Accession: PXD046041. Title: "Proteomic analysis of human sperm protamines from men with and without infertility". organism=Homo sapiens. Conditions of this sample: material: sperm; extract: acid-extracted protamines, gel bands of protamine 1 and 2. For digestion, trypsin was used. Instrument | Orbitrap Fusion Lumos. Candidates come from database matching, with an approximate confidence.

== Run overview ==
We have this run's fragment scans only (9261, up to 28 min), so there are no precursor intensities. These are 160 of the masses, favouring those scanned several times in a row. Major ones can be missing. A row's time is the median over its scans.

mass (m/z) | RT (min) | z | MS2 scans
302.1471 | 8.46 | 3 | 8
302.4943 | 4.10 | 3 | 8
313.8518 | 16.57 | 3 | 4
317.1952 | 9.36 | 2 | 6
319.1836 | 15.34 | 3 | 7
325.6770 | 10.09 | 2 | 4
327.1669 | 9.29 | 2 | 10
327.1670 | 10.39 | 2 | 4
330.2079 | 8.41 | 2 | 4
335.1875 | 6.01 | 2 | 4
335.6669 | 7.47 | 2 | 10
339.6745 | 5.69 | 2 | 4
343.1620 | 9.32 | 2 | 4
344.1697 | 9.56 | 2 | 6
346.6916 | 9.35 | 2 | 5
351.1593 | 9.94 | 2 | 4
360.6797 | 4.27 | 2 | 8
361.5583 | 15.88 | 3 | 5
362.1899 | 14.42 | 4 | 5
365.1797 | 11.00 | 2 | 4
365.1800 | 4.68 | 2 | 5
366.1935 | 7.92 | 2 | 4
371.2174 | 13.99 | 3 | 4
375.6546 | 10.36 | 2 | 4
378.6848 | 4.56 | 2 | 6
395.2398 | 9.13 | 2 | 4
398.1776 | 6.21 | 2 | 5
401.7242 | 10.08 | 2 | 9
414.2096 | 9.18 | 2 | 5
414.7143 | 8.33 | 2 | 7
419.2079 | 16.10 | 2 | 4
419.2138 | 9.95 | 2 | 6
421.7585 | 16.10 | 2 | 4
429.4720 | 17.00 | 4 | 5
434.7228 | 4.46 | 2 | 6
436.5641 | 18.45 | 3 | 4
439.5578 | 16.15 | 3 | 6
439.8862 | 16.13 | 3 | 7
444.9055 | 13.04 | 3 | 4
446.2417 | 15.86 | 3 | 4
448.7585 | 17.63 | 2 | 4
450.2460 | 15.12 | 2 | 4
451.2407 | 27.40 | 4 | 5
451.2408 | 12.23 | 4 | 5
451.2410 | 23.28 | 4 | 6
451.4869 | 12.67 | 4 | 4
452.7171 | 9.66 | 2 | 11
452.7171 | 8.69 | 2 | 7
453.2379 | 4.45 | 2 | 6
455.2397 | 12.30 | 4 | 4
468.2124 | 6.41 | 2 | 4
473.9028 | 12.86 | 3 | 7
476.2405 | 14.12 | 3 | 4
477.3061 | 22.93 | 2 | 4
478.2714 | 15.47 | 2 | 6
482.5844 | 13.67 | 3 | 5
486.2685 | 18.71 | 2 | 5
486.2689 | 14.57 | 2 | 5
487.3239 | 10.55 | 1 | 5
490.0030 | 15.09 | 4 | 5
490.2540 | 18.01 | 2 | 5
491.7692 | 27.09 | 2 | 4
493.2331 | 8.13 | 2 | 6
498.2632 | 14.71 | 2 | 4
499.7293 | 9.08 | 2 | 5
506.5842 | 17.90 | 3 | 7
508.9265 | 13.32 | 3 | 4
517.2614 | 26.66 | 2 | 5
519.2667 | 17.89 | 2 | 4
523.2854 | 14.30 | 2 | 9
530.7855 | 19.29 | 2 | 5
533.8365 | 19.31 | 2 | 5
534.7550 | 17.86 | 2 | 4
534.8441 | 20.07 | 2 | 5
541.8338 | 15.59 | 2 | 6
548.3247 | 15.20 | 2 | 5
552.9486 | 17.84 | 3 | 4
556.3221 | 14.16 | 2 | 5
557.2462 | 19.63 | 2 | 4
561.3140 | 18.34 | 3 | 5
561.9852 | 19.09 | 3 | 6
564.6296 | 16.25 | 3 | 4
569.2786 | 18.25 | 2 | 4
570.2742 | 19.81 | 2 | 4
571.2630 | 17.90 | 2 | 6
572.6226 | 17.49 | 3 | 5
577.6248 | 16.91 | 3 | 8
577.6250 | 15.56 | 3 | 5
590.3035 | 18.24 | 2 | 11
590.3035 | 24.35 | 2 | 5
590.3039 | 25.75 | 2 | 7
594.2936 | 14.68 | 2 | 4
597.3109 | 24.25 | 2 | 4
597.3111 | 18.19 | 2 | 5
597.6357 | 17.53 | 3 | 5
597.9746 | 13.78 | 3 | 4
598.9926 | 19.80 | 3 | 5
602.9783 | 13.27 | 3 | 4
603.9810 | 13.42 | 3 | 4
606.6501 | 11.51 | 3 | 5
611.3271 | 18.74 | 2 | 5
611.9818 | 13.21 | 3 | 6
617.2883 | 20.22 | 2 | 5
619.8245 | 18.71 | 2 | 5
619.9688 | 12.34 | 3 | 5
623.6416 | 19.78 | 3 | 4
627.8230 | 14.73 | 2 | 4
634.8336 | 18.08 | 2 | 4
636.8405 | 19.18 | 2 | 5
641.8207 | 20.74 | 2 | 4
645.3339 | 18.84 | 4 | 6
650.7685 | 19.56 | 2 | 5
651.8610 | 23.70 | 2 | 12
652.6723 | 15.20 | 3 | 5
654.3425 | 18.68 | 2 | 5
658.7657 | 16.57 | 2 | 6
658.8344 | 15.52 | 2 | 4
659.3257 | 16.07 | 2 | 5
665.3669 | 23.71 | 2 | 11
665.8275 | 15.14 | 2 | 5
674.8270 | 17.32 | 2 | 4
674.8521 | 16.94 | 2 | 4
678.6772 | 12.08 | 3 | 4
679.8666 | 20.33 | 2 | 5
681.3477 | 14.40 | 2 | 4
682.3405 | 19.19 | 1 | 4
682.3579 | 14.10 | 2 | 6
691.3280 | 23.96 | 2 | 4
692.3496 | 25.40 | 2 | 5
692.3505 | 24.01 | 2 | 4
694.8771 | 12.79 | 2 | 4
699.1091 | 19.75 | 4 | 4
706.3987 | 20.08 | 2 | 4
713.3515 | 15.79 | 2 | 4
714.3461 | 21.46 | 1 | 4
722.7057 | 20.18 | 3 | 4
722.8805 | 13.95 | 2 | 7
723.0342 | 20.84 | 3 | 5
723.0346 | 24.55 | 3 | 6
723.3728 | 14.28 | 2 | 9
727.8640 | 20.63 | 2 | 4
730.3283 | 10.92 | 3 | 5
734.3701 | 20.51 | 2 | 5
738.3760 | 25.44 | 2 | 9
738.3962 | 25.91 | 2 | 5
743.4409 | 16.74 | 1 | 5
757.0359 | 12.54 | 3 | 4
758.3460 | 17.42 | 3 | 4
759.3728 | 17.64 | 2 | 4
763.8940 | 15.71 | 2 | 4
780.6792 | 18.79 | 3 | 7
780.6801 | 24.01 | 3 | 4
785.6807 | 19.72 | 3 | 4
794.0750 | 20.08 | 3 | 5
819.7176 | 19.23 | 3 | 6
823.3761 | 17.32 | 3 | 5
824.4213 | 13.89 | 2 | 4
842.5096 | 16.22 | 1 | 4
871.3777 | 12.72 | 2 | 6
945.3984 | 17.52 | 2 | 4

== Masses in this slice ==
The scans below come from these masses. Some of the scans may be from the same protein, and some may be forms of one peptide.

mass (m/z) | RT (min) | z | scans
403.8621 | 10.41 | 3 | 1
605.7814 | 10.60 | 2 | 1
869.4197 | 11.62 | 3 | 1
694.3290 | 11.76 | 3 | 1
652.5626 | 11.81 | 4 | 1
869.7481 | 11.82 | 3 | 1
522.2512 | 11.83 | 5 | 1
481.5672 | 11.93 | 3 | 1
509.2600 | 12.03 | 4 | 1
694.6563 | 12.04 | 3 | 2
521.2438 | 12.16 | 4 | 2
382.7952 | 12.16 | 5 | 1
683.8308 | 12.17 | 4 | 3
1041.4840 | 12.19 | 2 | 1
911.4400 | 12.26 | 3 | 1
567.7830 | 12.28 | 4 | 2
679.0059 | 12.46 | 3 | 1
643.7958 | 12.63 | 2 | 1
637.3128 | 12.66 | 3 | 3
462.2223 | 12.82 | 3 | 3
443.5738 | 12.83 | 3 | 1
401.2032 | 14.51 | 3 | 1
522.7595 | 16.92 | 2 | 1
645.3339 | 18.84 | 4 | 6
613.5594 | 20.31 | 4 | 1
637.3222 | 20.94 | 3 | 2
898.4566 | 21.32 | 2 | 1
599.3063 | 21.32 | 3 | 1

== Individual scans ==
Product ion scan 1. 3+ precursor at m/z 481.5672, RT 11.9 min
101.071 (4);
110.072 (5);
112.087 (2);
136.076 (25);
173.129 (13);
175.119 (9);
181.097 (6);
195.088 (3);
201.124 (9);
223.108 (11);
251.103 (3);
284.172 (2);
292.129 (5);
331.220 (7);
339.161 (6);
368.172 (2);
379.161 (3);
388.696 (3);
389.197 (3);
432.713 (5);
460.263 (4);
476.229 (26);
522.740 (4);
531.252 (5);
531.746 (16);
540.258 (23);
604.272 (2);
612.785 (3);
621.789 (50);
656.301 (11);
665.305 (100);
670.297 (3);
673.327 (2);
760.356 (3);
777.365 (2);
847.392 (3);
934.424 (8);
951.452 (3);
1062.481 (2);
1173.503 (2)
Candidate peptides:
1) ISYQSSSTEERR 0.99
From: Semenogelin-1 (SEMG1, P04279) (or a close relative)
Assigned peaks: immonium Q 101.071; immonium R-17 112.087; immonium Y 136.076; a2 173.129; y1 175.119; b2 201.124; int. SY-28 223.108; int. SY 251.103; int. YQ 292.129; y2 331.220; int. SYQ 379.161; y6(2+) 389.197; y7(2+) 432.713; y3 460.263; y8(2+) 476.229; y9-18(2+) 531.252; y9-17(2+) 531.746; y9(2+) 540.258; y10-18(2+) 612.785; y10(2+) 621.789; y11-18(2+) 656.301; y11(2+) 665.305; y5-17 673.327; y6-17 760.356; y7-17 847.392; y8-17 934.424; y8 951.452; y9-17 1062.481

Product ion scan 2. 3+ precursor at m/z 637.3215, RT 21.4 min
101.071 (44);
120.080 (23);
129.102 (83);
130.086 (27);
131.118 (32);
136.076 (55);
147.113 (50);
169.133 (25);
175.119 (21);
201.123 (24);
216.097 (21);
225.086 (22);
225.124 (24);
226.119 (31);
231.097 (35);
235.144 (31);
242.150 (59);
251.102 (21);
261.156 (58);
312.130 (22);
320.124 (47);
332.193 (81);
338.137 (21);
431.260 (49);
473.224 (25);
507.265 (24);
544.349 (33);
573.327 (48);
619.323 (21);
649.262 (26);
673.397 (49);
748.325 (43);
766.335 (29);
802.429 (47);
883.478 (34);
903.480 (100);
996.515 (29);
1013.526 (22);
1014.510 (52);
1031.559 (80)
Candidate peptides:
1) GGSQSSYVLQTEELVANK 0.99
From: Semenogelin-1 (SEMG1, P04279)
Assigned peaks: immonium Q 101.071; y1-18 129.102; y1-17 130.086; immonium Y 136.076; y1 147.113; int. SQ 216.097; int. TE 231.097; int. LQ 242.150; int. SY 251.102; y2 261.156; b4-18 312.130; int. SSY-18 320.124; y3 332.193; int. SSY 338.137; y4 431.260; int. TEEL 473.224; y9-18(2+) 507.265; y5 544.349; b7-18 649.262; y6 673.397; b8-18 748.325; b8 766.335; y7 802.429; y8 903.480; y9-18 1013.526; y9-17 1014.510

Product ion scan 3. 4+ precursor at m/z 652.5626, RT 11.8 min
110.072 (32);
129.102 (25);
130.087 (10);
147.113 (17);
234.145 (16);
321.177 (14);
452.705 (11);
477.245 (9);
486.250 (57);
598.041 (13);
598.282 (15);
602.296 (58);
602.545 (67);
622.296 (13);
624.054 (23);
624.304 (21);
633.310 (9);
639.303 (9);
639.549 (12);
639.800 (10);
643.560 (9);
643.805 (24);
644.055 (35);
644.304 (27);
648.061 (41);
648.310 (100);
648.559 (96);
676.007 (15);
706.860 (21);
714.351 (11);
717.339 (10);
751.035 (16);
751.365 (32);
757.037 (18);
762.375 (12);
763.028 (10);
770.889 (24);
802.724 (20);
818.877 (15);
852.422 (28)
Candidate peptides:
1) NSHQN(deam)KGHYQNVVEVREEHSSK 0.35
2) N(deam)SHQNKGHYQNVVEVREEHSSK 0.30
3) NSHQ(deam)NKGHYQNVVEVREEHSSK 0.30
From: Semenogelin-1 (SEMG1, P04279)
Assigned peaks (best match): immonium H 110.072; y1-18 129.102; y1-17 130.087; y1 147.113; y2 234.145; y3 321.177; b8(2+) 452.705; y8-18(2+) 477.245; y8(2+) 486.250; y20(4+) 602.296; y20(4+) iso1 602.545; y21(4+) 624.054; y21(4+) iso1 624.304; y16(3+) 633.310; precursor-18(4+) 648.061; precursor-17(4+) 648.310; precursor-17(4+) iso1 648.559; y17(3+) 676.007; y12(2+) 706.860; y18(3+) 714.351; b18(3+) 717.339; y19(3+) 757.037; y13-17(2+) 762.375; b19(3+) 763.028; y13(2+) 770.889; y20(3+) 802.724; b14(2+) 818.877; y14(2+) 852.422

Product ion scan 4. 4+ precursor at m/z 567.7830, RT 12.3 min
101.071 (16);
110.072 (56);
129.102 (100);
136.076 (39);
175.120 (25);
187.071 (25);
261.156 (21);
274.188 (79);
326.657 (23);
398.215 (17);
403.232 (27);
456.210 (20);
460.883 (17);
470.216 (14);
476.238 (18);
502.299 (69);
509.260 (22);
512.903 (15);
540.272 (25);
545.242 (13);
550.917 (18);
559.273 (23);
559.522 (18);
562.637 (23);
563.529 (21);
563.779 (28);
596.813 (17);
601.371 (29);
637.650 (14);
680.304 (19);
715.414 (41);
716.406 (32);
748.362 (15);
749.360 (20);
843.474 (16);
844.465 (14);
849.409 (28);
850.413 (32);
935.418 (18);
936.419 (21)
Candidate peptides:
1) ETKN(deam)SHQNKGHYQNVVEVR 0.55
2) ETKNSHQN(deam)KGHYQNVVEVR 0.10
3) ETKNSHQ(deam)NKGHYQNVVEVR 0.10
4) ETKNSHQNKGHYQ(deam)NVVEVR 0.05
From: Semenogelin-1 (SEMG1, P04279), if the peptide is right
Assigned peaks (best match): immonium Q 101.071; immonium H 110.072; immonium Y 136.076; y1 175.120; y2 274.188; y3 403.232; b4-18 456.210; y4 502.299; precursor-17(4+) 563.529; y9-17(2+) 563.779; y5 601.371; b6-18 680.304; y6 715.414; y7 843.474

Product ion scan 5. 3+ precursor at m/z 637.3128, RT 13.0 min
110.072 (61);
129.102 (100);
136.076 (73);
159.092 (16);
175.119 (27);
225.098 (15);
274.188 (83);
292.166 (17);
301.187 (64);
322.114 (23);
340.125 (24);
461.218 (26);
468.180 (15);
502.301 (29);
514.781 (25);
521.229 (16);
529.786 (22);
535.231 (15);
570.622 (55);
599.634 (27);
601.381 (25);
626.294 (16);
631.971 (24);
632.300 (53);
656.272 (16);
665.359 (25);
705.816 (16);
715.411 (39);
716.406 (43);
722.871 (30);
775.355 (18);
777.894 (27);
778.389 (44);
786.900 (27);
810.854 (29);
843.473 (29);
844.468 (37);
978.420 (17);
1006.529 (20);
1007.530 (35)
Candidate peptides:
1) NSHQNKGHYQ(deam)NVVEVR 0.35
2) N(deam)SHQNKGHYQNVVEVR 0.30
3) NSHQNKGHYQN(deam)VVEVR 0.30
From: Semenogelin-1 (SEMG1, P04279)
Assigned peaks (best match): immonium H 110.072; immonium Y 136.076; y1 175.119; b4-18(2+) 225.098; y2 274.188; y5(2+) 301.187; b3-17 322.114; y4 502.301; y11(2+) 665.359; y6 715.411; y13-17(2+) 777.894; y13-17(2+) iso1 778.389; y7 844.468; y8 1007.530

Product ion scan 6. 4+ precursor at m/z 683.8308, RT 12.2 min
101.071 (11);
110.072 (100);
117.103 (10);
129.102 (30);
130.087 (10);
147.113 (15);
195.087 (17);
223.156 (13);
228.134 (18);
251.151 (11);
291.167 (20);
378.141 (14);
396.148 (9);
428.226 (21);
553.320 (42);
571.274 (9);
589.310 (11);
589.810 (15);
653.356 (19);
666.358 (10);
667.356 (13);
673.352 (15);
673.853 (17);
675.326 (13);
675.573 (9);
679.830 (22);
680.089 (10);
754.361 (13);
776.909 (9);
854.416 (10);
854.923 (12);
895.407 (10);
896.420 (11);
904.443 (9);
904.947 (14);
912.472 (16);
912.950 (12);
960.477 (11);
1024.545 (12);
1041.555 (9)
Candidate peptides:
1) EEHSSKVQTSLC(cam)PAHQDKLQ(deam)HGSK 0.25
2) EEHSSKVQTSLC(cam)PAHQ(deam)DKLQHGSK 0.25
3) EEHSSKVQ(deam)TSLC(cam)PAHQDKLQHGSK 0.15
From: Semenogelin-1 (SEMG1, P04279), if the peptide is right
Assigned peaks (best match): immonium Q 101.071; immonium H 110.072; y1-18 129.102; y1-17 130.087; y1 147.113; y3 291.167; b3-18 378.141; b3 396.148; y4 428.226; y16(2+) 904.443; y16(2+) iso1 904.947

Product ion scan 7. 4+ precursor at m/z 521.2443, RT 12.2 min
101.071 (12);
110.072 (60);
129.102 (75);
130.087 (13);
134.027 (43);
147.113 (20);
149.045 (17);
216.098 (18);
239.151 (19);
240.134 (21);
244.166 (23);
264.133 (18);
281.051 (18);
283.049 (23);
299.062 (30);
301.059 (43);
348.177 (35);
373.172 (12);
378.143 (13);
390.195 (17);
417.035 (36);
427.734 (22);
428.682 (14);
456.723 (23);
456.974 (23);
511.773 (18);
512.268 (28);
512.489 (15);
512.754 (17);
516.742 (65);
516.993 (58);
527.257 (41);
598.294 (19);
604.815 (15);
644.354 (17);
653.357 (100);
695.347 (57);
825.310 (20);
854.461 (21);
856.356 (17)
Candidate peptides:
1) EEHSSKVQ(deam)TSLC(cam)PAHQDK 0.75
From: Semenogelin-1 (SEMG1, P04279), if the peptide is right
Assigned peaks: immonium Q 101.071; immonium H 110.072; y1-18 129.102; y1-17 130.087; y1 147.113; y4(2+) 264.133; y6(2+) 348.177; y3-17 373.172; b3-18 378.143; y3 390.195; y16(4+) 456.723; y16(4+) iso1 456.974; precursor-18(4+) 516.742; precursor-17(4+) 516.993; y4 527.257; y5 598.294; y6 695.347

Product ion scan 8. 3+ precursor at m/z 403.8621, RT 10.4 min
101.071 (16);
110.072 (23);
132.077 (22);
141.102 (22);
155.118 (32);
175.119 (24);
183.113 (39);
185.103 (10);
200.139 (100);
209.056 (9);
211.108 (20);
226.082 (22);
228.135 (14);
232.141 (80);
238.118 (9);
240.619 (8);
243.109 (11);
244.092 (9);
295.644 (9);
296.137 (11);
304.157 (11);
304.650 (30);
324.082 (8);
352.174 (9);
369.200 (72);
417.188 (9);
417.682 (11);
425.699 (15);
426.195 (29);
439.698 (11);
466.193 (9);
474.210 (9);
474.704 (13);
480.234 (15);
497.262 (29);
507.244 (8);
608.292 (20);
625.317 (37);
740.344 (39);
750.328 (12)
Candidate peptides:
1) NLNQDQQHGR 0.99
From: Semenogelin-1 (SEMG1, P04279)
Assigned peaks: immonium Q 101.071; immonium H 110.072; y1 175.119; y3(2+) 185.103; a2 200.139; b2-17 211.108; b2 228.135; y2 232.141; y4-17(2+) 240.619; int. NQ 243.109; int. QD 244.092; y5-17(2+) 304.650; y3-17 352.174; y3 369.200; y7-18(2+) 425.699; y7-17(2+) 426.195; y4-17 480.234; y4 497.262; y5-17 608.292; y5 625.317; y6 740.344

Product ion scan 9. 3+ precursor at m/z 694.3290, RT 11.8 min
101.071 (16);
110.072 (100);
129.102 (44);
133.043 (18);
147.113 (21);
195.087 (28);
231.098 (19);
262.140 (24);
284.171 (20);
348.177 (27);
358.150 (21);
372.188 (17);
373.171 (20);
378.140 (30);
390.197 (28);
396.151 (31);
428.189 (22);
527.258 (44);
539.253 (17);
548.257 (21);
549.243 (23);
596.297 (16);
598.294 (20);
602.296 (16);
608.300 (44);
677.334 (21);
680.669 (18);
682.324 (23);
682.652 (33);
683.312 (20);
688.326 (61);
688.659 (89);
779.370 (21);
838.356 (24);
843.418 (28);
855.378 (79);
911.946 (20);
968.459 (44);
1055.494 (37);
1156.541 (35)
Candidate peptides:
1) EEHSSKVQTSLC(cam)PAHQDK 0.99
From: Semenogelin-1 (SEMG1, P04279)
Assigned peaks: immonium Q 101.071; immonium H 110.072; y1-18 129.102; immonium C(cam) 133.043; y1 147.113; a2 231.098; y2 262.140; y6(2+) 348.177; y3-18 372.188; y3-17 373.171; b3-18 378.140; y3 390.197; b3 396.151; y7(2+) 428.189; y4 527.258; b10-18(2+) 548.257; int. PAHQD 549.243; y5 598.294; y16(3+) 608.300; y6-18 677.334; precursor-18(3+) 688.326; precursor-17(3+) 688.659; b7-18 779.370; y7-17 838.356; y15(2+) 843.418; y7 855.378; y16(2+) 911.946; y8 968.459; y9 1055.494; y10 1156.541

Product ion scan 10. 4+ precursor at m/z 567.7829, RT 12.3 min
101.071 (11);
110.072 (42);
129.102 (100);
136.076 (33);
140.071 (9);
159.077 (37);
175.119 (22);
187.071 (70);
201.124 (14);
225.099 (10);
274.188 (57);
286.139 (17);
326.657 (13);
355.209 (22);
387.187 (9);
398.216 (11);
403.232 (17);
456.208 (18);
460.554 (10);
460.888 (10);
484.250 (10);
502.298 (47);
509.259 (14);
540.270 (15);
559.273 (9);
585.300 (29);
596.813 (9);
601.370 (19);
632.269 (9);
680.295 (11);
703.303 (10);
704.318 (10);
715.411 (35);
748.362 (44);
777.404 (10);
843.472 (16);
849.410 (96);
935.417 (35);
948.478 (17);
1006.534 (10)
Candidate peptides:
1) ETKN(deam)SHQNKGHYQNVVEVR 0.50
2) ETKNSHQN(deam)KGHYQNVVEVR 0.20
3) ETKNSHQ(deam)NKGHYQNVVEVR 0.15
From: Semenogelin-1 (SEMG1, P04279)
Assigned peaks (best match): immonium Q 101.071; immonium H 110.072; immonium Y 136.076; y1 175.119; y2 274.188; y3 403.232; b4-18 456.208; y4 502.298; y5 601.370; b6-18 680.295; b12-18(2+) 704.318; y6 715.411; y13-17(2+) 777.404; y7 843.472; y8 1006.534

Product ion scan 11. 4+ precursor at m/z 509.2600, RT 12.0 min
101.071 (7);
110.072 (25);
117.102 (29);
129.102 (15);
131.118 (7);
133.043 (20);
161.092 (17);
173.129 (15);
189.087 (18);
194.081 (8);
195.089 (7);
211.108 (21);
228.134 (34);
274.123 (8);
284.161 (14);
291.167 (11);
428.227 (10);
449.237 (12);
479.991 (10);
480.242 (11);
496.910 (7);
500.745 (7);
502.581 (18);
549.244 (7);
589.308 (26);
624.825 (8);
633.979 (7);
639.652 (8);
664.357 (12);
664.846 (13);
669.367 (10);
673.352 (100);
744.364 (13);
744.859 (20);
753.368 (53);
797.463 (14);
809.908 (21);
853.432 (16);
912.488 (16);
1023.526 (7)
Candidate peptides:
1) VQTSLC(cam)PAHQDKLQHGSK 0.99
From: Semenogelin-1 (SEMG1, P04279)
Assigned peaks: immonium Q 101.071; immonium H 110.072; y1-18 129.102; immonium C(cam) 133.043; int. TS-28 161.092; int. TS 189.087; int. HG 195.089; b2-17 211.108; b2 228.134; int. LC(cam) 274.123; y3 291.167; y4 428.227; y12(3+) 449.237; y13(3+) 502.581; int. PAHQD 549.244; y10(2+) 589.308; y11(2+) 624.825; y6 669.367; y12(2+) 673.352; y13-18(2+) 744.364; y13-17(2+) 744.859; y13(2+) 753.368; y7 797.463; y14(2+) 809.908; y15(2+) 853.432; y8 912.488; y9-17 1023.526

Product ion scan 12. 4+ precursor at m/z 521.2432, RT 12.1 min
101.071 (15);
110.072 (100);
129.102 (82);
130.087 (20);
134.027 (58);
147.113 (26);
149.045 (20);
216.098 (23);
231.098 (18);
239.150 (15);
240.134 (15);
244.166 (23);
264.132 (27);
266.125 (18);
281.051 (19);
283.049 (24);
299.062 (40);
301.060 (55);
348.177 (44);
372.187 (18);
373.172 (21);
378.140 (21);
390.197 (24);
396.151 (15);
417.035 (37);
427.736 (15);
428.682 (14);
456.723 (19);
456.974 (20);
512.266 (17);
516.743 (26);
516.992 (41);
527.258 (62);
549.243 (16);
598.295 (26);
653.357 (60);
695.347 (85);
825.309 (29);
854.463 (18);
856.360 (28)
Relative to scan 9, this peptide measures about 0.98 Da heavier. The peaks in common include scan 9's b3, y1, y3, y4, y5 and y6(2+).
Candidate peptides:
1) EEHSSKVQ(deam)TSLC(cam)PAHQDK 0.60
From: Semenogelin-1 (SEMG1, P04279), if the peptide is right
Assigned peaks: immonium Q 101.071; immonium H 110.072; y1-18 129.102; y1-17 130.087; y1 147.113; a2 231.098; y4(2+) 264.132; int. HQ 266.125; y6(2+) 348.177; y3-18 372.187; y3-17 373.172; b3-18 378.140; y3 390.197; b3 396.151; y16(4+) 456.723; y16(4+) iso1 456.974; precursor-18(4+) 516.743; precursor-17(4+) 516.992; y4 527.258; b10-17(2+) 549.243; y5 598.295; y6 695.347

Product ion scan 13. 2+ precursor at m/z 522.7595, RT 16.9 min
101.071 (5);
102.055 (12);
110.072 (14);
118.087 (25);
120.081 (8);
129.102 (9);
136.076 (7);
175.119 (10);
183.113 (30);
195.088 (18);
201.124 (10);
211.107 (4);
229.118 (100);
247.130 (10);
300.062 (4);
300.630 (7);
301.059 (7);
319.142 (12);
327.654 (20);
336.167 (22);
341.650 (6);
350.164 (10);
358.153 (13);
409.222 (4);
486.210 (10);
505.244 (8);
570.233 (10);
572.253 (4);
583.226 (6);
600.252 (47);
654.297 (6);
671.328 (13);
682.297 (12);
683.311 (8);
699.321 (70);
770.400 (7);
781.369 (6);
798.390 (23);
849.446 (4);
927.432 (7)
Candidate peptides:
1) GHYQNVVEV 0.99
From: Semenogelin-1 (SEMG1, P04279)
Assigned peaks: immonium Q 101.071; immonium E 102.055; immonium H 110.072; y1 118.087; immonium Y 136.076; b2 195.088; y2-18 229.118; y2 247.130; b5(2+) 300.630; b6-17(2+) 341.650; b6(2+) 350.164; b3 358.153; b4 486.210; int. YQNV 505.244; a5 572.253; b5-17 583.226; b5 600.252; a6 671.328; b6-17 682.297; b6 699.321; a7 770.400; b7-17 781.369; b7 798.390; b8 927.432

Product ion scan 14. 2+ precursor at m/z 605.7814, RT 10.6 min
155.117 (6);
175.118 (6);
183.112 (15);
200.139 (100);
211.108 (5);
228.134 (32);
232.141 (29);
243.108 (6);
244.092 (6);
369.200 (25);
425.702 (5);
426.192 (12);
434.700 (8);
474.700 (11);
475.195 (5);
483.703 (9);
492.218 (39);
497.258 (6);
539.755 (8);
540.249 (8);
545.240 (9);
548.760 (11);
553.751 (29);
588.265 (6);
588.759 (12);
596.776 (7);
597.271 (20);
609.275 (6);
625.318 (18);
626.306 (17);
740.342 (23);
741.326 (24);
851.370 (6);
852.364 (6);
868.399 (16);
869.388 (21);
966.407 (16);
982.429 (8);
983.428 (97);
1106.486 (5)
Compared with scan 8, the neutral mass is about 0.98 Da heavier. The peaks in common include scan 8's b2, y1, y2, y3 and y4. Shifted by that mass: scan 8's y5 to 626.306, y6 to 741.326.
Candidate peptides:
1) NLNQDQ(deam)QHGR 0.70
2) NLN(deam)QDQQHGR 0.10
3) NLNQDQQ(deam)HGR 0.10
4) NLNQ(deam)DQQHGR 0.05
From: Semenogelin-1 (SEMG1, P04279)
Assigned peaks (best match): y1 175.118; a2 200.139; b2-17 211.108; b2 228.134; y2 232.141; int. NQ 243.108; int. QD 244.092; y3 369.200; y7-18(2+) 426.192; y8-17(2+) 483.703; y8(2+) 492.218; y4 497.258; y9-18(2+) 539.755; y9-17(2+) 540.249; y9(2+) 548.760; precursor-18(2+) 596.776; precursor-17(2+) 597.271; y5-17 609.275; y5 626.306; y6 741.326; y7-18 851.370; y7-17 852.364; y7 869.388; y8-17 966.407; y8 983.428

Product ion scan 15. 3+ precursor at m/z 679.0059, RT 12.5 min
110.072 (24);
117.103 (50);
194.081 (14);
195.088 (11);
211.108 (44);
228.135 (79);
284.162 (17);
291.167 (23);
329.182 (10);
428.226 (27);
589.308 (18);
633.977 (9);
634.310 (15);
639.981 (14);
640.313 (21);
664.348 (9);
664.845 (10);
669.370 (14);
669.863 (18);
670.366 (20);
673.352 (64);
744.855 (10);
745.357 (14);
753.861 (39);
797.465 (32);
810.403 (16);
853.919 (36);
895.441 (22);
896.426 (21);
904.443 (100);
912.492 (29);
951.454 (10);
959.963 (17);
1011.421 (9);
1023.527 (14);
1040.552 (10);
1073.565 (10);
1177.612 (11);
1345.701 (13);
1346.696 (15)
Candidate peptides: no confident match

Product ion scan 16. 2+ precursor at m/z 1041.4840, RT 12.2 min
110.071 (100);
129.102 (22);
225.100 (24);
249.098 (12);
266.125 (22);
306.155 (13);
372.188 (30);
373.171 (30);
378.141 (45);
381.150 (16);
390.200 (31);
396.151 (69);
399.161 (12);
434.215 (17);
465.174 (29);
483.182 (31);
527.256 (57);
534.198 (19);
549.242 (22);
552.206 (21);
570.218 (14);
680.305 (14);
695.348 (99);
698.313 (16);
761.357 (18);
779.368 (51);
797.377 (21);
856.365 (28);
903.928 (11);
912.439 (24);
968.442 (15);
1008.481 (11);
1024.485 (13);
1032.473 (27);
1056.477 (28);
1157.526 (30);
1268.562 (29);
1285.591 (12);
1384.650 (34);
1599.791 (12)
Candidate peptides: none found

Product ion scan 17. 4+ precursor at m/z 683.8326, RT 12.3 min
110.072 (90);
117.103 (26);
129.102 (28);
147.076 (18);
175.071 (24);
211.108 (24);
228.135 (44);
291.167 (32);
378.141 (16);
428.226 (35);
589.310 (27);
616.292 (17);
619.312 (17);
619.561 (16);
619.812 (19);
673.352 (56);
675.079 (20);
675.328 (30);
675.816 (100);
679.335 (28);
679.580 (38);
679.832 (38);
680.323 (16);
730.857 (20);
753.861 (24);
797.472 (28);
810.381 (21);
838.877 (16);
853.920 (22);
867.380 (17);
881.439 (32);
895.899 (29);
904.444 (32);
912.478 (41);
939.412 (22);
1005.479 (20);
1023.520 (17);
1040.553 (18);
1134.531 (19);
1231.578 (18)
Candidate peptides: none found

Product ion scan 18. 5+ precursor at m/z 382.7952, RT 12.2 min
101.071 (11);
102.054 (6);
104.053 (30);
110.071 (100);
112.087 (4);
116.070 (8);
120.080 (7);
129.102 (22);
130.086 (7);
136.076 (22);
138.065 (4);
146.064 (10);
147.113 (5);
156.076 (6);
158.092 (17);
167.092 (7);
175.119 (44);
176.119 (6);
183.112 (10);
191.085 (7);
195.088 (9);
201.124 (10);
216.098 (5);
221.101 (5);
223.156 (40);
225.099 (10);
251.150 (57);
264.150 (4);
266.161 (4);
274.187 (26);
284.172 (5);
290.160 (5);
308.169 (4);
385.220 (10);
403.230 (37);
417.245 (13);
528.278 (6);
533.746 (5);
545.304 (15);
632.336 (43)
Candidate peptides:
1) NSHQNKGHYQNVVEVR selected as M+1 0.80
From: Semenogelin-1 (SEMG1, P04279), if the peptide is right
Assigned peaks: immonium Q 101.071; immonium E 102.054; immonium H 110.071; immonium R-17 112.087; immonium Y 136.076; y1-17 158.092; int. GH-28 167.092; y1 175.119; int. GH 195.088; b4-18(2+) 225.099; y2 274.187; y3-18 385.220; y3 403.230; b9(2+) 533.746

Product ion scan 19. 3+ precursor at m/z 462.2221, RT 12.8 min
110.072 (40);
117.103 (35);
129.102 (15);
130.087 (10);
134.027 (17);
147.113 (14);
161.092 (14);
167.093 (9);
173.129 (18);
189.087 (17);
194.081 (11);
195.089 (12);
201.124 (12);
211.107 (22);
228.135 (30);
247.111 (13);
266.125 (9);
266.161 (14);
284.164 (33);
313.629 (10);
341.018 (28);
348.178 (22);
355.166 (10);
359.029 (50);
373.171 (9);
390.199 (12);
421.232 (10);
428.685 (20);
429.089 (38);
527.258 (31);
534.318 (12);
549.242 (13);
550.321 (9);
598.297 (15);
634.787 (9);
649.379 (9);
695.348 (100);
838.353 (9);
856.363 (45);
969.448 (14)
Candidate peptides: no peptide assigned

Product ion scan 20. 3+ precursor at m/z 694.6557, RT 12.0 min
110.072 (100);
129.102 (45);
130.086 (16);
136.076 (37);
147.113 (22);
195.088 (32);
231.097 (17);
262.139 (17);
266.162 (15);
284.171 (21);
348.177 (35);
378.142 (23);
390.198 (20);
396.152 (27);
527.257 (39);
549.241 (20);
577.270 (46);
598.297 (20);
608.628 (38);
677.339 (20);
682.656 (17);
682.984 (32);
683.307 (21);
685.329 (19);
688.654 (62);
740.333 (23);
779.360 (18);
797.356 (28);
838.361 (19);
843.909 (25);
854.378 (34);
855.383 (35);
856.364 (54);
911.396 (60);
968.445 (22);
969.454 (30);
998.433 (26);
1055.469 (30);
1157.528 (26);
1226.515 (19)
Candidate peptides:
1) EEHSSKVQ(deam)TSLC(cam)PAHQDK 0.35
From: Semenogelin-1 (SEMG1, P04279), if the peptide is right
Assigned peaks: immonium H 110.072; y1-18 129.102; y1-17 130.086; y1 147.113; a2 231.097; y2 262.139; y6(2+) 348.177; b3-18 378.142; y3 390.198; b3 396.152; y4 527.257; b10-17(2+) 549.241; y5 598.297; y16(3+) 608.628; y6-18 677.339; precursor-18(3+) 688.654; y15(2+) 843.909; y7 855.383

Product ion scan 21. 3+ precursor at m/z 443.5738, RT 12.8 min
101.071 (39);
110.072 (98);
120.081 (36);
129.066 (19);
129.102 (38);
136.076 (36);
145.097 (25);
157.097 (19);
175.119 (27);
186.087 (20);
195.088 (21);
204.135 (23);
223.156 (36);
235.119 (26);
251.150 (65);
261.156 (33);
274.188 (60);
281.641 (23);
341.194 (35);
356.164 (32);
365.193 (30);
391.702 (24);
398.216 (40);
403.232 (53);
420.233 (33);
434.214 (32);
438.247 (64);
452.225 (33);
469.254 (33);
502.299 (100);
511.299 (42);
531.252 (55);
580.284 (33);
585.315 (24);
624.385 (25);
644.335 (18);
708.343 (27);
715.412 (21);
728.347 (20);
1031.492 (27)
Candidate peptides:
1) KGHYQNVVEVR 0.99
From: Semenogelin-1 (SEMG1, P04279)
Assigned peaks: immonium Q 101.071; immonium H 110.072; immonium Y 136.076; y1 175.119; y2 274.188; b6-17(2+) 356.164; y3 403.232; y4 502.299; y6 715.412; b6 728.347

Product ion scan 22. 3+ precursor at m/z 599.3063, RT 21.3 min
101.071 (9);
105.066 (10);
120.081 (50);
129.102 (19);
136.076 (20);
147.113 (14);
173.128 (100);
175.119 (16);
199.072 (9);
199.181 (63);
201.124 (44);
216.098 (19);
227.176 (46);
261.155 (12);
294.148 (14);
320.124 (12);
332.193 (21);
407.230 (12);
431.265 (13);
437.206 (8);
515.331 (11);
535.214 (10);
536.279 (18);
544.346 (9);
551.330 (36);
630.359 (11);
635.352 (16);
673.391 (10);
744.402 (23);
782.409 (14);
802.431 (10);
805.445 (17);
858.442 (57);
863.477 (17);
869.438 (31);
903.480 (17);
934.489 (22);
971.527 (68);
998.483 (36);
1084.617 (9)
Compared with scan 2, this peptide measures about 114.05 Da lighter. Shared peaks include that scan's y1, y2, y3, y4, y5, y6, y7 and y8.
Candidate peptides:
1) SQSSYVLQTEELVANK 0.99
From: Semenogelin-1 (SEMG1, P04279)
Assigned peaks: immonium Q 101.071; y1-18 129.102; immonium Y 136.076; y1 147.113; b2-17 199.072; b2 216.098; y2 261.155; y3 332.193; y4 431.265; b5-18 535.214; y5 544.346; y6 673.391; y7 802.431; y8 903.480

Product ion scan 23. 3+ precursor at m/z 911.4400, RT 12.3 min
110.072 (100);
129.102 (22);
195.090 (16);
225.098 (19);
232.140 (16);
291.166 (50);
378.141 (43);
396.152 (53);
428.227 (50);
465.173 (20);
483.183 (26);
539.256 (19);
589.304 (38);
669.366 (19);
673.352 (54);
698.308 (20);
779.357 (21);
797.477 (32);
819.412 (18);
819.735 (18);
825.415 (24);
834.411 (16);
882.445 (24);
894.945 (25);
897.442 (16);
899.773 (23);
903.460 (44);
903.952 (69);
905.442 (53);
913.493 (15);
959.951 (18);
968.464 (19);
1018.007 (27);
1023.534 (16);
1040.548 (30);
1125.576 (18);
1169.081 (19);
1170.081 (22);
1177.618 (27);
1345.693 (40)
Relative to scan 9, the neutral mass is about 651.33 Da heavier. Recurring here: that scan's b3. Shifted by that mass, divided by the ion's charge: scan 9's y15(2+) to 1169.081 (y21(2+) here), y16(3+) to 825.415 (y22(3+) here).
Candidate peptides:
1) EEHSSKVQ(deam)TSLC(cam)PAHQDKLQHGSK 0.98
From: Semenogelin-1 (SEMG1, P04279)
Assigned peaks: immonium H 110.072; y1-18 129.102; int. HG 195.090; int. HS 225.098; y3 291.166; b3-18 378.141; b3 396.152; y4 428.227; b4-18 465.173; b4 483.183; y5-17 539.256; y10(2+) 589.304; y6 669.366; y12(2+) 673.352; b6 698.308; b7-18 779.357; y7 797.477; y22(3+) 825.415; y16-18(2+) 894.945; y16(2+) 903.952; precursor-18(3+) 905.442; y17-17(2+) 959.951; y17(2+) 968.464; y18(2+) 1018.007; y9-17 1023.534; y9 1040.548; y20(2+) 1125.576; y21(2+) 1169.081; y10 1177.618; y12 1345.693

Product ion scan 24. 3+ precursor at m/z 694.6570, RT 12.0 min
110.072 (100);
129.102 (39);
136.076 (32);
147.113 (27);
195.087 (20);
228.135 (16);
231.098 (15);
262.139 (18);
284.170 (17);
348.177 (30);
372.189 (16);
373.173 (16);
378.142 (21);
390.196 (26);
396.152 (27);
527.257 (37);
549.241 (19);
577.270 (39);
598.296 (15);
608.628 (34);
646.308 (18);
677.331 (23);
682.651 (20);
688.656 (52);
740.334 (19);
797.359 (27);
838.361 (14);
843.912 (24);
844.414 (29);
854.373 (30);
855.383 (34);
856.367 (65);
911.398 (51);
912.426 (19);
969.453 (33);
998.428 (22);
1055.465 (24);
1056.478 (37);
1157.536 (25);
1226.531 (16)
Candidate peptides: unidentified

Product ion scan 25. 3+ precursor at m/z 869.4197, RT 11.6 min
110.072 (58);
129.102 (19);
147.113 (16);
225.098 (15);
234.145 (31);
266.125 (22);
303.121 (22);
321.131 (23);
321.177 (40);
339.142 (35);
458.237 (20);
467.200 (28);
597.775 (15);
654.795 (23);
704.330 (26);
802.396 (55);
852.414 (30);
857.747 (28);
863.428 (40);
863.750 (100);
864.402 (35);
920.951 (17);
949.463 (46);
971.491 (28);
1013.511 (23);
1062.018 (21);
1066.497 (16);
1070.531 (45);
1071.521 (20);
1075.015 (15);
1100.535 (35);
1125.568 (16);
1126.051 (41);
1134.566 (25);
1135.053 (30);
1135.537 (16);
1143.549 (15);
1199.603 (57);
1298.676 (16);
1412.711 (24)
Candidate peptides:
1) NSHQNKGHYQNVVEVREEHSSK 0.99
From: Semenogelin-1 (SEMG1, P04279)
Assigned peaks: immonium H 110.072; y1-18 129.102; y1 147.113; b4-18(2+) 225.098; y2 234.145; int. HQ 266.125; b3-18 321.131; y3 321.177; b3 339.142; y4 458.237; b4 467.200; b10(2+) 597.775; b11(2+) 654.795; b12(2+) 704.330; y20(3+) 802.396; precursor-17(3+) 863.750; y15(2+) 920.951; y16(2+) 949.463; y8 971.491; y17(2+) 1013.511; y18-17(2+) 1062.018; y18(2+) 1070.531; b18(2+) 1075.015; y9 1100.535; y19-17(2+) 1126.051; y19(2+) 1134.566; b19(2+) 1143.549; y10 1199.603; y11 1298.676; y12 1412.711

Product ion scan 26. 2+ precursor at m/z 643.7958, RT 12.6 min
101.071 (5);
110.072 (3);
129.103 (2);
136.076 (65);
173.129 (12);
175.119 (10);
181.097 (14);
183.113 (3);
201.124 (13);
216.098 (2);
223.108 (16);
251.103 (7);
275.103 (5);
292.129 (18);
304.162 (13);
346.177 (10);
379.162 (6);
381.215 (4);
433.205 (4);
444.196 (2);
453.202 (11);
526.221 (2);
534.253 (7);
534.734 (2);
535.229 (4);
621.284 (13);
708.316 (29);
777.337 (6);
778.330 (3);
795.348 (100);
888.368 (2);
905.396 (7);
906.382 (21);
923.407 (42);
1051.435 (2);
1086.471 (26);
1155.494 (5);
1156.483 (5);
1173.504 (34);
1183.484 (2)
Relative to scan 1, the neutral mass is about 156.10 Da lighter. The peaks in common include scan 1's b2 and y1. Shifted by that mass: scan 1's y3 to 304.162 (y2 here), y8 to 795.348 (y7 here).
Candidate peptides:
1) ISYQSSSTEER 0.99
From: Semenogelin-1 (SEMG1, P04279) (or a close relative)
Assigned peaks: immonium Q 101.071; immonium Y 136.076; a2 173.129; y1 175.119; b2-18 183.113; b2 201.124; int. QS 216.098; int. SY-28 223.108; int. SY 251.103; int. YQ 292.129; y2 304.162; b3-18 346.177; int. SYQ 379.162; y3 433.205; y8-18(2+) 453.202; y4 534.253; y9-18(2+) 534.734; y9-17(2+) 535.229; y5 621.284; y6 708.316; y7-18 777.337; y7 795.348; y8-18 905.396; y8-17 906.382; y8 923.407; y9 1086.471; y10-18 1155.494; y10-17 1156.483; y10 1173.504

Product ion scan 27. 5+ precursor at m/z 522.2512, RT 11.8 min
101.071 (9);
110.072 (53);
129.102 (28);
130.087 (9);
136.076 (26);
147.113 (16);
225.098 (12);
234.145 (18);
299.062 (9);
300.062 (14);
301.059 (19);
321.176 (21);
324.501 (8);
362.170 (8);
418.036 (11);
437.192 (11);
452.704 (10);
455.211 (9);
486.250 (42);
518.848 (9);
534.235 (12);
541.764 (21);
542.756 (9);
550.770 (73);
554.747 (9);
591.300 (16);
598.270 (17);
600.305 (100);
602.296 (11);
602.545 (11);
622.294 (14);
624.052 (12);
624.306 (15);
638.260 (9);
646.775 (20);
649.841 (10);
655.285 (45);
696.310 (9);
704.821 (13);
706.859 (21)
Candidate peptides:
1) N(deam)SHQNKGHYQNVVEVREEHSSK 0.45
2) NSHQN(deam)KGHYQNVVEVREEHSSK 0.25
3) NSHQ(deam)NKGHYQNVVEVREEHSSK 0.20
From: Semenogelin-1 (SEMG1, P04279)
Assigned peaks (best match): immonium Q 101.071; immonium H 110.072; y1-18 129.102; y1-17 130.087; immonium Y 136.076; y1 147.113; int. SH 225.098; y2 234.145; y3 321.176; y8(3+) 324.501; b11(3+) 437.192; b8(2+) 452.704; y8(2+) 486.250; precursor-17(5+) 518.848; b9(2+) 534.235; y9-18(2+) 541.764; y9(2+) 550.770; y10-18(2+) 591.300; b10(2+) 598.270; y10(2+) 600.305; b11-17(2+) 646.775; y11(2+) 649.841; b11(2+) 655.285; b12-17(2+) 696.310; b12(2+) 704.821; y12(2+) 706.859

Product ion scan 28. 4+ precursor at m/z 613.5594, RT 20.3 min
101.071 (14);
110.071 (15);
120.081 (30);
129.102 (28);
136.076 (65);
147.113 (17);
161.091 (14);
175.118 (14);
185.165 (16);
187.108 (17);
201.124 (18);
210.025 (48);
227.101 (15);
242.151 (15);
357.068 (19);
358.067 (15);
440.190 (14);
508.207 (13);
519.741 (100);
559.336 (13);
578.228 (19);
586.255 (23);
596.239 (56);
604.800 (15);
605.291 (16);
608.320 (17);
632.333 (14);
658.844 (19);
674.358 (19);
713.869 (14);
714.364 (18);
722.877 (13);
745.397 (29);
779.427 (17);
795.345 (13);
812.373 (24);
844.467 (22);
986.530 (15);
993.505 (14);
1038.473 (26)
Candidate peptides:
1) QGGSQSSYVLQTEELVAN(deam)KQQR 0.75
2) QGGSQSSYVLQTEELVANKQQ(deam)R 0.05
3) QGGSQSSYVLQTEELVANKQ(deam)QR 0.05
From: Semenogelin-1 (SEMG1, P04279)
Assigned peaks (best match): a1 101.071; immonium Y 136.076; y1 175.118; b5-18 440.190; y4 559.336; y10(2+) 608.320; y11(2+) 658.844; y5 674.358; y12-18(2+) 713.869; y12-17(2+) 714.364; y12(2+) 722.877; y6 745.397; y13(2+) 779.427; y7 844.467

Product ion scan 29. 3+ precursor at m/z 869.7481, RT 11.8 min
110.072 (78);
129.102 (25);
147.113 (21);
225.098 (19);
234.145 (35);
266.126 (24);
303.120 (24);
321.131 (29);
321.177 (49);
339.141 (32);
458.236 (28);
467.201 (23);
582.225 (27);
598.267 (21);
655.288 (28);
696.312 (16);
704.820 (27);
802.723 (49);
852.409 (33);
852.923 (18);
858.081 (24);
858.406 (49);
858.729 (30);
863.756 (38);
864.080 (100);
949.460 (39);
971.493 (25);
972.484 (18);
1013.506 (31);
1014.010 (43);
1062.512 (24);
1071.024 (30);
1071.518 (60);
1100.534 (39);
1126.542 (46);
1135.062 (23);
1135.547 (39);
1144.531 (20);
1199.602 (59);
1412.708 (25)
Against scan 25, this peptide measures about 0.99 Da heavier. Shared peaks include scan 25's y3, y4, y8, y9, y10, y12, y16(2+) and y17(2+). Shifted by that mass, divided by the ion's charge: that scan's b10(2+) to 598.267, b11(2+) to 655.288, b12(2+) to 704.820, y18(2+) to 1071.024, y19(2+) to 1135.062.
Candidate peptides:
1) NSHQN(deam)KGHYQNVVEVREEHSSK 0.98
From: Semenogelin-1 (SEMG1, P04279)
Assigned peaks: immonium H 110.072; y1-18 129.102; y1 147.113; b4-18(2+) 225.098; y2 234.145; int. HQ 266.126; b3-18 321.131; y3 321.177; b3 339.141; y4 458.236; b4 467.201; b5 582.225; b10(2+) 598.267; b11(2+) 655.288; b12-17(2+) 696.312; b12(2+) 704.820; y20(3+) 802.723; precursor-17(3+) 864.080; y16(2+) 949.460; y8 971.493; y17(2+) 1013.506; y17(2+) iso1 1014.010; y18-17(2+) 1062.512; y18(2+) 1071.024; y18(2+) iso1 1071.518; y9 1100.534; y19-17(2+) 1126.542; y19(2+) 1135.062; y10 1199.602; y12 1412.708

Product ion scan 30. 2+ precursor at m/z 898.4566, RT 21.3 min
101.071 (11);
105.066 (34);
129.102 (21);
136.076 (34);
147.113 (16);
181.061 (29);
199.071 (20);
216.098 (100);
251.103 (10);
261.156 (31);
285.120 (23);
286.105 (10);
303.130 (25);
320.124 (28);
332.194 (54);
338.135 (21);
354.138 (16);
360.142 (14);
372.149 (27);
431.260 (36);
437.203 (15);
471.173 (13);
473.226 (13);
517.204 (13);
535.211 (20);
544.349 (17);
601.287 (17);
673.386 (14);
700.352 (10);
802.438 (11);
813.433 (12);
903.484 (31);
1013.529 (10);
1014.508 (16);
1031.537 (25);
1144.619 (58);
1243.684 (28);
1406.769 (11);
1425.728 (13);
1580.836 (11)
Same neutral mass as scan 22, at another charge and at about the same time. Recurring here: scan 22's y1, y2, y3, y4, y5, y6, y7 and y8.
Candidate peptides:
1) SQSSYVLQTEELVANK 0.99
From: Semenogelin-1 (SEMG1, P04279)
Assigned peaks: immonium Q 101.071; y1-18 129.102; immonium Y 136.076; y1 147.113; b2-17 199.071; b2 216.098; int. SY 251.103; y2 261.156; b3-18 285.120; b3-17 286.105; b3 303.130; int. SSY-18 320.124; y3 332.194; int. SSY 338.135; int. TEE 360.142; b4-18 372.149; y4 431.260; int. SSYV 437.203; int. TEEL 473.226; b5-18 535.211; y5 544.349; y6 673.386; y7 802.438; y8 903.484; y9-18 1013.529; y9-17 1014.508; y9 1031.537; y10 1144.619; y11 1243.684; y12 1406.769; y14 1580.836

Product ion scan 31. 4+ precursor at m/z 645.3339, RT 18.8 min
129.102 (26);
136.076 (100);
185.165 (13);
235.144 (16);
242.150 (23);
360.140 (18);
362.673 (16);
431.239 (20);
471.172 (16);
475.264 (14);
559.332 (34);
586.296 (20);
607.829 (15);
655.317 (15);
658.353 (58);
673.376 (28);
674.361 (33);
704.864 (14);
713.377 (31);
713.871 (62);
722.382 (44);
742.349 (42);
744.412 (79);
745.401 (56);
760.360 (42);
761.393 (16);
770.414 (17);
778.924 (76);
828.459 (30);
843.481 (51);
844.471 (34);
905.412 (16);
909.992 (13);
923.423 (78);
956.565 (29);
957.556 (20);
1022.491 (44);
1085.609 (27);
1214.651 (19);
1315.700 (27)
Candidate peptides:
1) KQGGSQSSYVLQTEELVANKQQR 0.99
From: Semenogelin-1 (SEMG1, P04279)
Assigned peaks: immonium Y 136.076; int. LQ 242.150; int. TEE 360.140; y3 431.239; y4 559.332; b6 586.296; y10(2+) 607.829; b7-18 655.317; y11(2+) 658.353; y5 673.376; y12-18(2+) 713.377; y12-17(2+) 713.871; y12(2+) 722.382; b8-18 742.349; y6 744.412; b8 760.360; y13-17(2+) 770.414; y13(2+) 778.924; y14(2+) 828.459; y7 843.481; b9-18 905.412; y15(2+) 909.992; b9 923.423; y8 956.565; b10 1022.491; y9 1085.609; y10 1214.651; y11 1315.700

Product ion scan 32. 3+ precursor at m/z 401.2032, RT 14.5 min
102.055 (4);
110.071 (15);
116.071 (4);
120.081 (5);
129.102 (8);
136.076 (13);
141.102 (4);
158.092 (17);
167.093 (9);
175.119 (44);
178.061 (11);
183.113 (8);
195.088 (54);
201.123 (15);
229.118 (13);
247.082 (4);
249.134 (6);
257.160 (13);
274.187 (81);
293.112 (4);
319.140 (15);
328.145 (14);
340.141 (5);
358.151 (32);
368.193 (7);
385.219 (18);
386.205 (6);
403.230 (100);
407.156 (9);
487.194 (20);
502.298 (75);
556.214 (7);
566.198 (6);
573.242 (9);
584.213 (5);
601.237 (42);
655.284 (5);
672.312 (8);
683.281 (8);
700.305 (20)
Against scan 21, this peptide measures about 127.11 Da lighter. The peaks in common include scan 21's y1, y2, y3 and y4. Moved by the same mass: that scan's b6 to 601.237 (b5 here).
Candidate peptides:
1) GHYQ(deam)NVVEVR 0.95
From: Semenogelin-1 (SEMG1, P04279)
Assigned peaks: immonium E 102.055; immonium H 110.071; immonium Y 136.076; y1-17 158.092; a2 167.093; y1 175.119; b2 195.088; int. VE-28 201.123; int. VE 229.118; y2-17 257.160; y2 274.187; int. YQ(deam) 293.112; b3-18 340.141; b3 358.151; y3-18 385.219; y3-17 386.205; y3 403.230; int. YQ(deam)N 407.156; b4 487.194; y4 502.298; a5 573.242; b5-17 584.213; b5 601.237; a6 672.312; b6-17 683.281; b6 700.305

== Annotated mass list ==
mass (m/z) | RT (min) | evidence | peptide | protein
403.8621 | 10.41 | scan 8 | NLNQDQQHGR | SEMG1
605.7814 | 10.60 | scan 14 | NLNQDQ(deam)QHGR (site uncertain) | SEMG1
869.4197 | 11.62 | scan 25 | NSHQNKGHYQNVVEVREEHSSK | SEMG1
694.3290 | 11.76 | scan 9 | EEHSSKVQTSLC(cam)PAHQDK | SEMG1
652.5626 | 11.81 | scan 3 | NSHQN(deam)KGHYQNVVEVREEHSSK (site uncertain) | SEMG1
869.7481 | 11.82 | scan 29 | NSHQN(deam)KGHYQNVVEVREEHSSK | SEMG1
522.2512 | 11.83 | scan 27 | N(deam)SHQNKGHYQNVVEVREEHSSK (site uncertain) | SEMG1
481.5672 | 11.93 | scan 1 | ISYQSSSTEERR | SEMG1 (or a close relative)
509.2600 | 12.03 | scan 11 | VQTSLC(cam)PAHQDKLQHGSK | SEMG1
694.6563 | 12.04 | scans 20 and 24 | EEHSSKVQ(deam)TSLC(cam)PAHQDK (only a guess) | SEMG1, if the peptide is right
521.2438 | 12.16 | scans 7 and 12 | EEHSSKVQ(deam)TSLC(cam)PAHQDK (uncertain) | SEMG1, if the peptide is right
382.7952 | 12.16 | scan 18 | NSHQNKGHYQNVVEVR selected as M+1 (uncertain) | SEMG1, if the peptide is right
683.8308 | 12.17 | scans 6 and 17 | EEHSSKVQTSLC(cam)PAHQDKLQ(deam)HGSK (only a guess) | SEMG1, if the peptide is right
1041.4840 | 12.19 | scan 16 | not assigned | -
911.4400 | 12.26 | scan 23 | EEHSSKVQ(deam)TSLC(cam)PAHQDKLQHGSK | SEMG1
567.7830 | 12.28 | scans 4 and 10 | ETKN(deam)SHQNKGHYQNVVEVR (uncertain) | SEMG1, if the peptide is right
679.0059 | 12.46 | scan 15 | not assigned | -
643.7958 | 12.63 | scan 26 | ISYQSSSTEER | SEMG1 (or a close relative)
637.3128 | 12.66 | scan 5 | NSHQNKGHYQ(deam)NVVEVR (site uncertain) | SEMG1
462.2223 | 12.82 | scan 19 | not assigned | -
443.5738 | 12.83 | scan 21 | KGHYQNVVEVR | SEMG1
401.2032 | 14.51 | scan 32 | GHYQ(deam)NVVEVR | SEMG1
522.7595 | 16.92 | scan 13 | GHYQNVVEV | SEMG1
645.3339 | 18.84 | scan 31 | KQGGSQSSYVLQTEELVANKQQR | SEMG1
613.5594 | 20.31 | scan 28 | QGGSQSSYVLQTEELVAN(deam)KQQR (site uncertain) | SEMG1
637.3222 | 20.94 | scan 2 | GGSQSSYVLQTEELVANK | SEMG1
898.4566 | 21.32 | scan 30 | SQSSYVLQTEELVANK | SEMG1
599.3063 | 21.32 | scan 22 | SQSSYVLQTEELVANK | SEMG1

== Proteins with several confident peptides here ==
- Scans 1, 2, 3, 5, 8, 9, 10, 11, 13, 14, 21, 22, 23, 25, 26, 27, 28, 29, 30, 31 and 32: 16 peptides of Semenogelin-1 (SEMG1, P04279). These scans cover residues 186-251, 272-281 and 286-297 of its 462 residues. 2 of the peptides could also come from a close relative. Scans 4, 6, 7, 12, 18 and 20 may belong here too.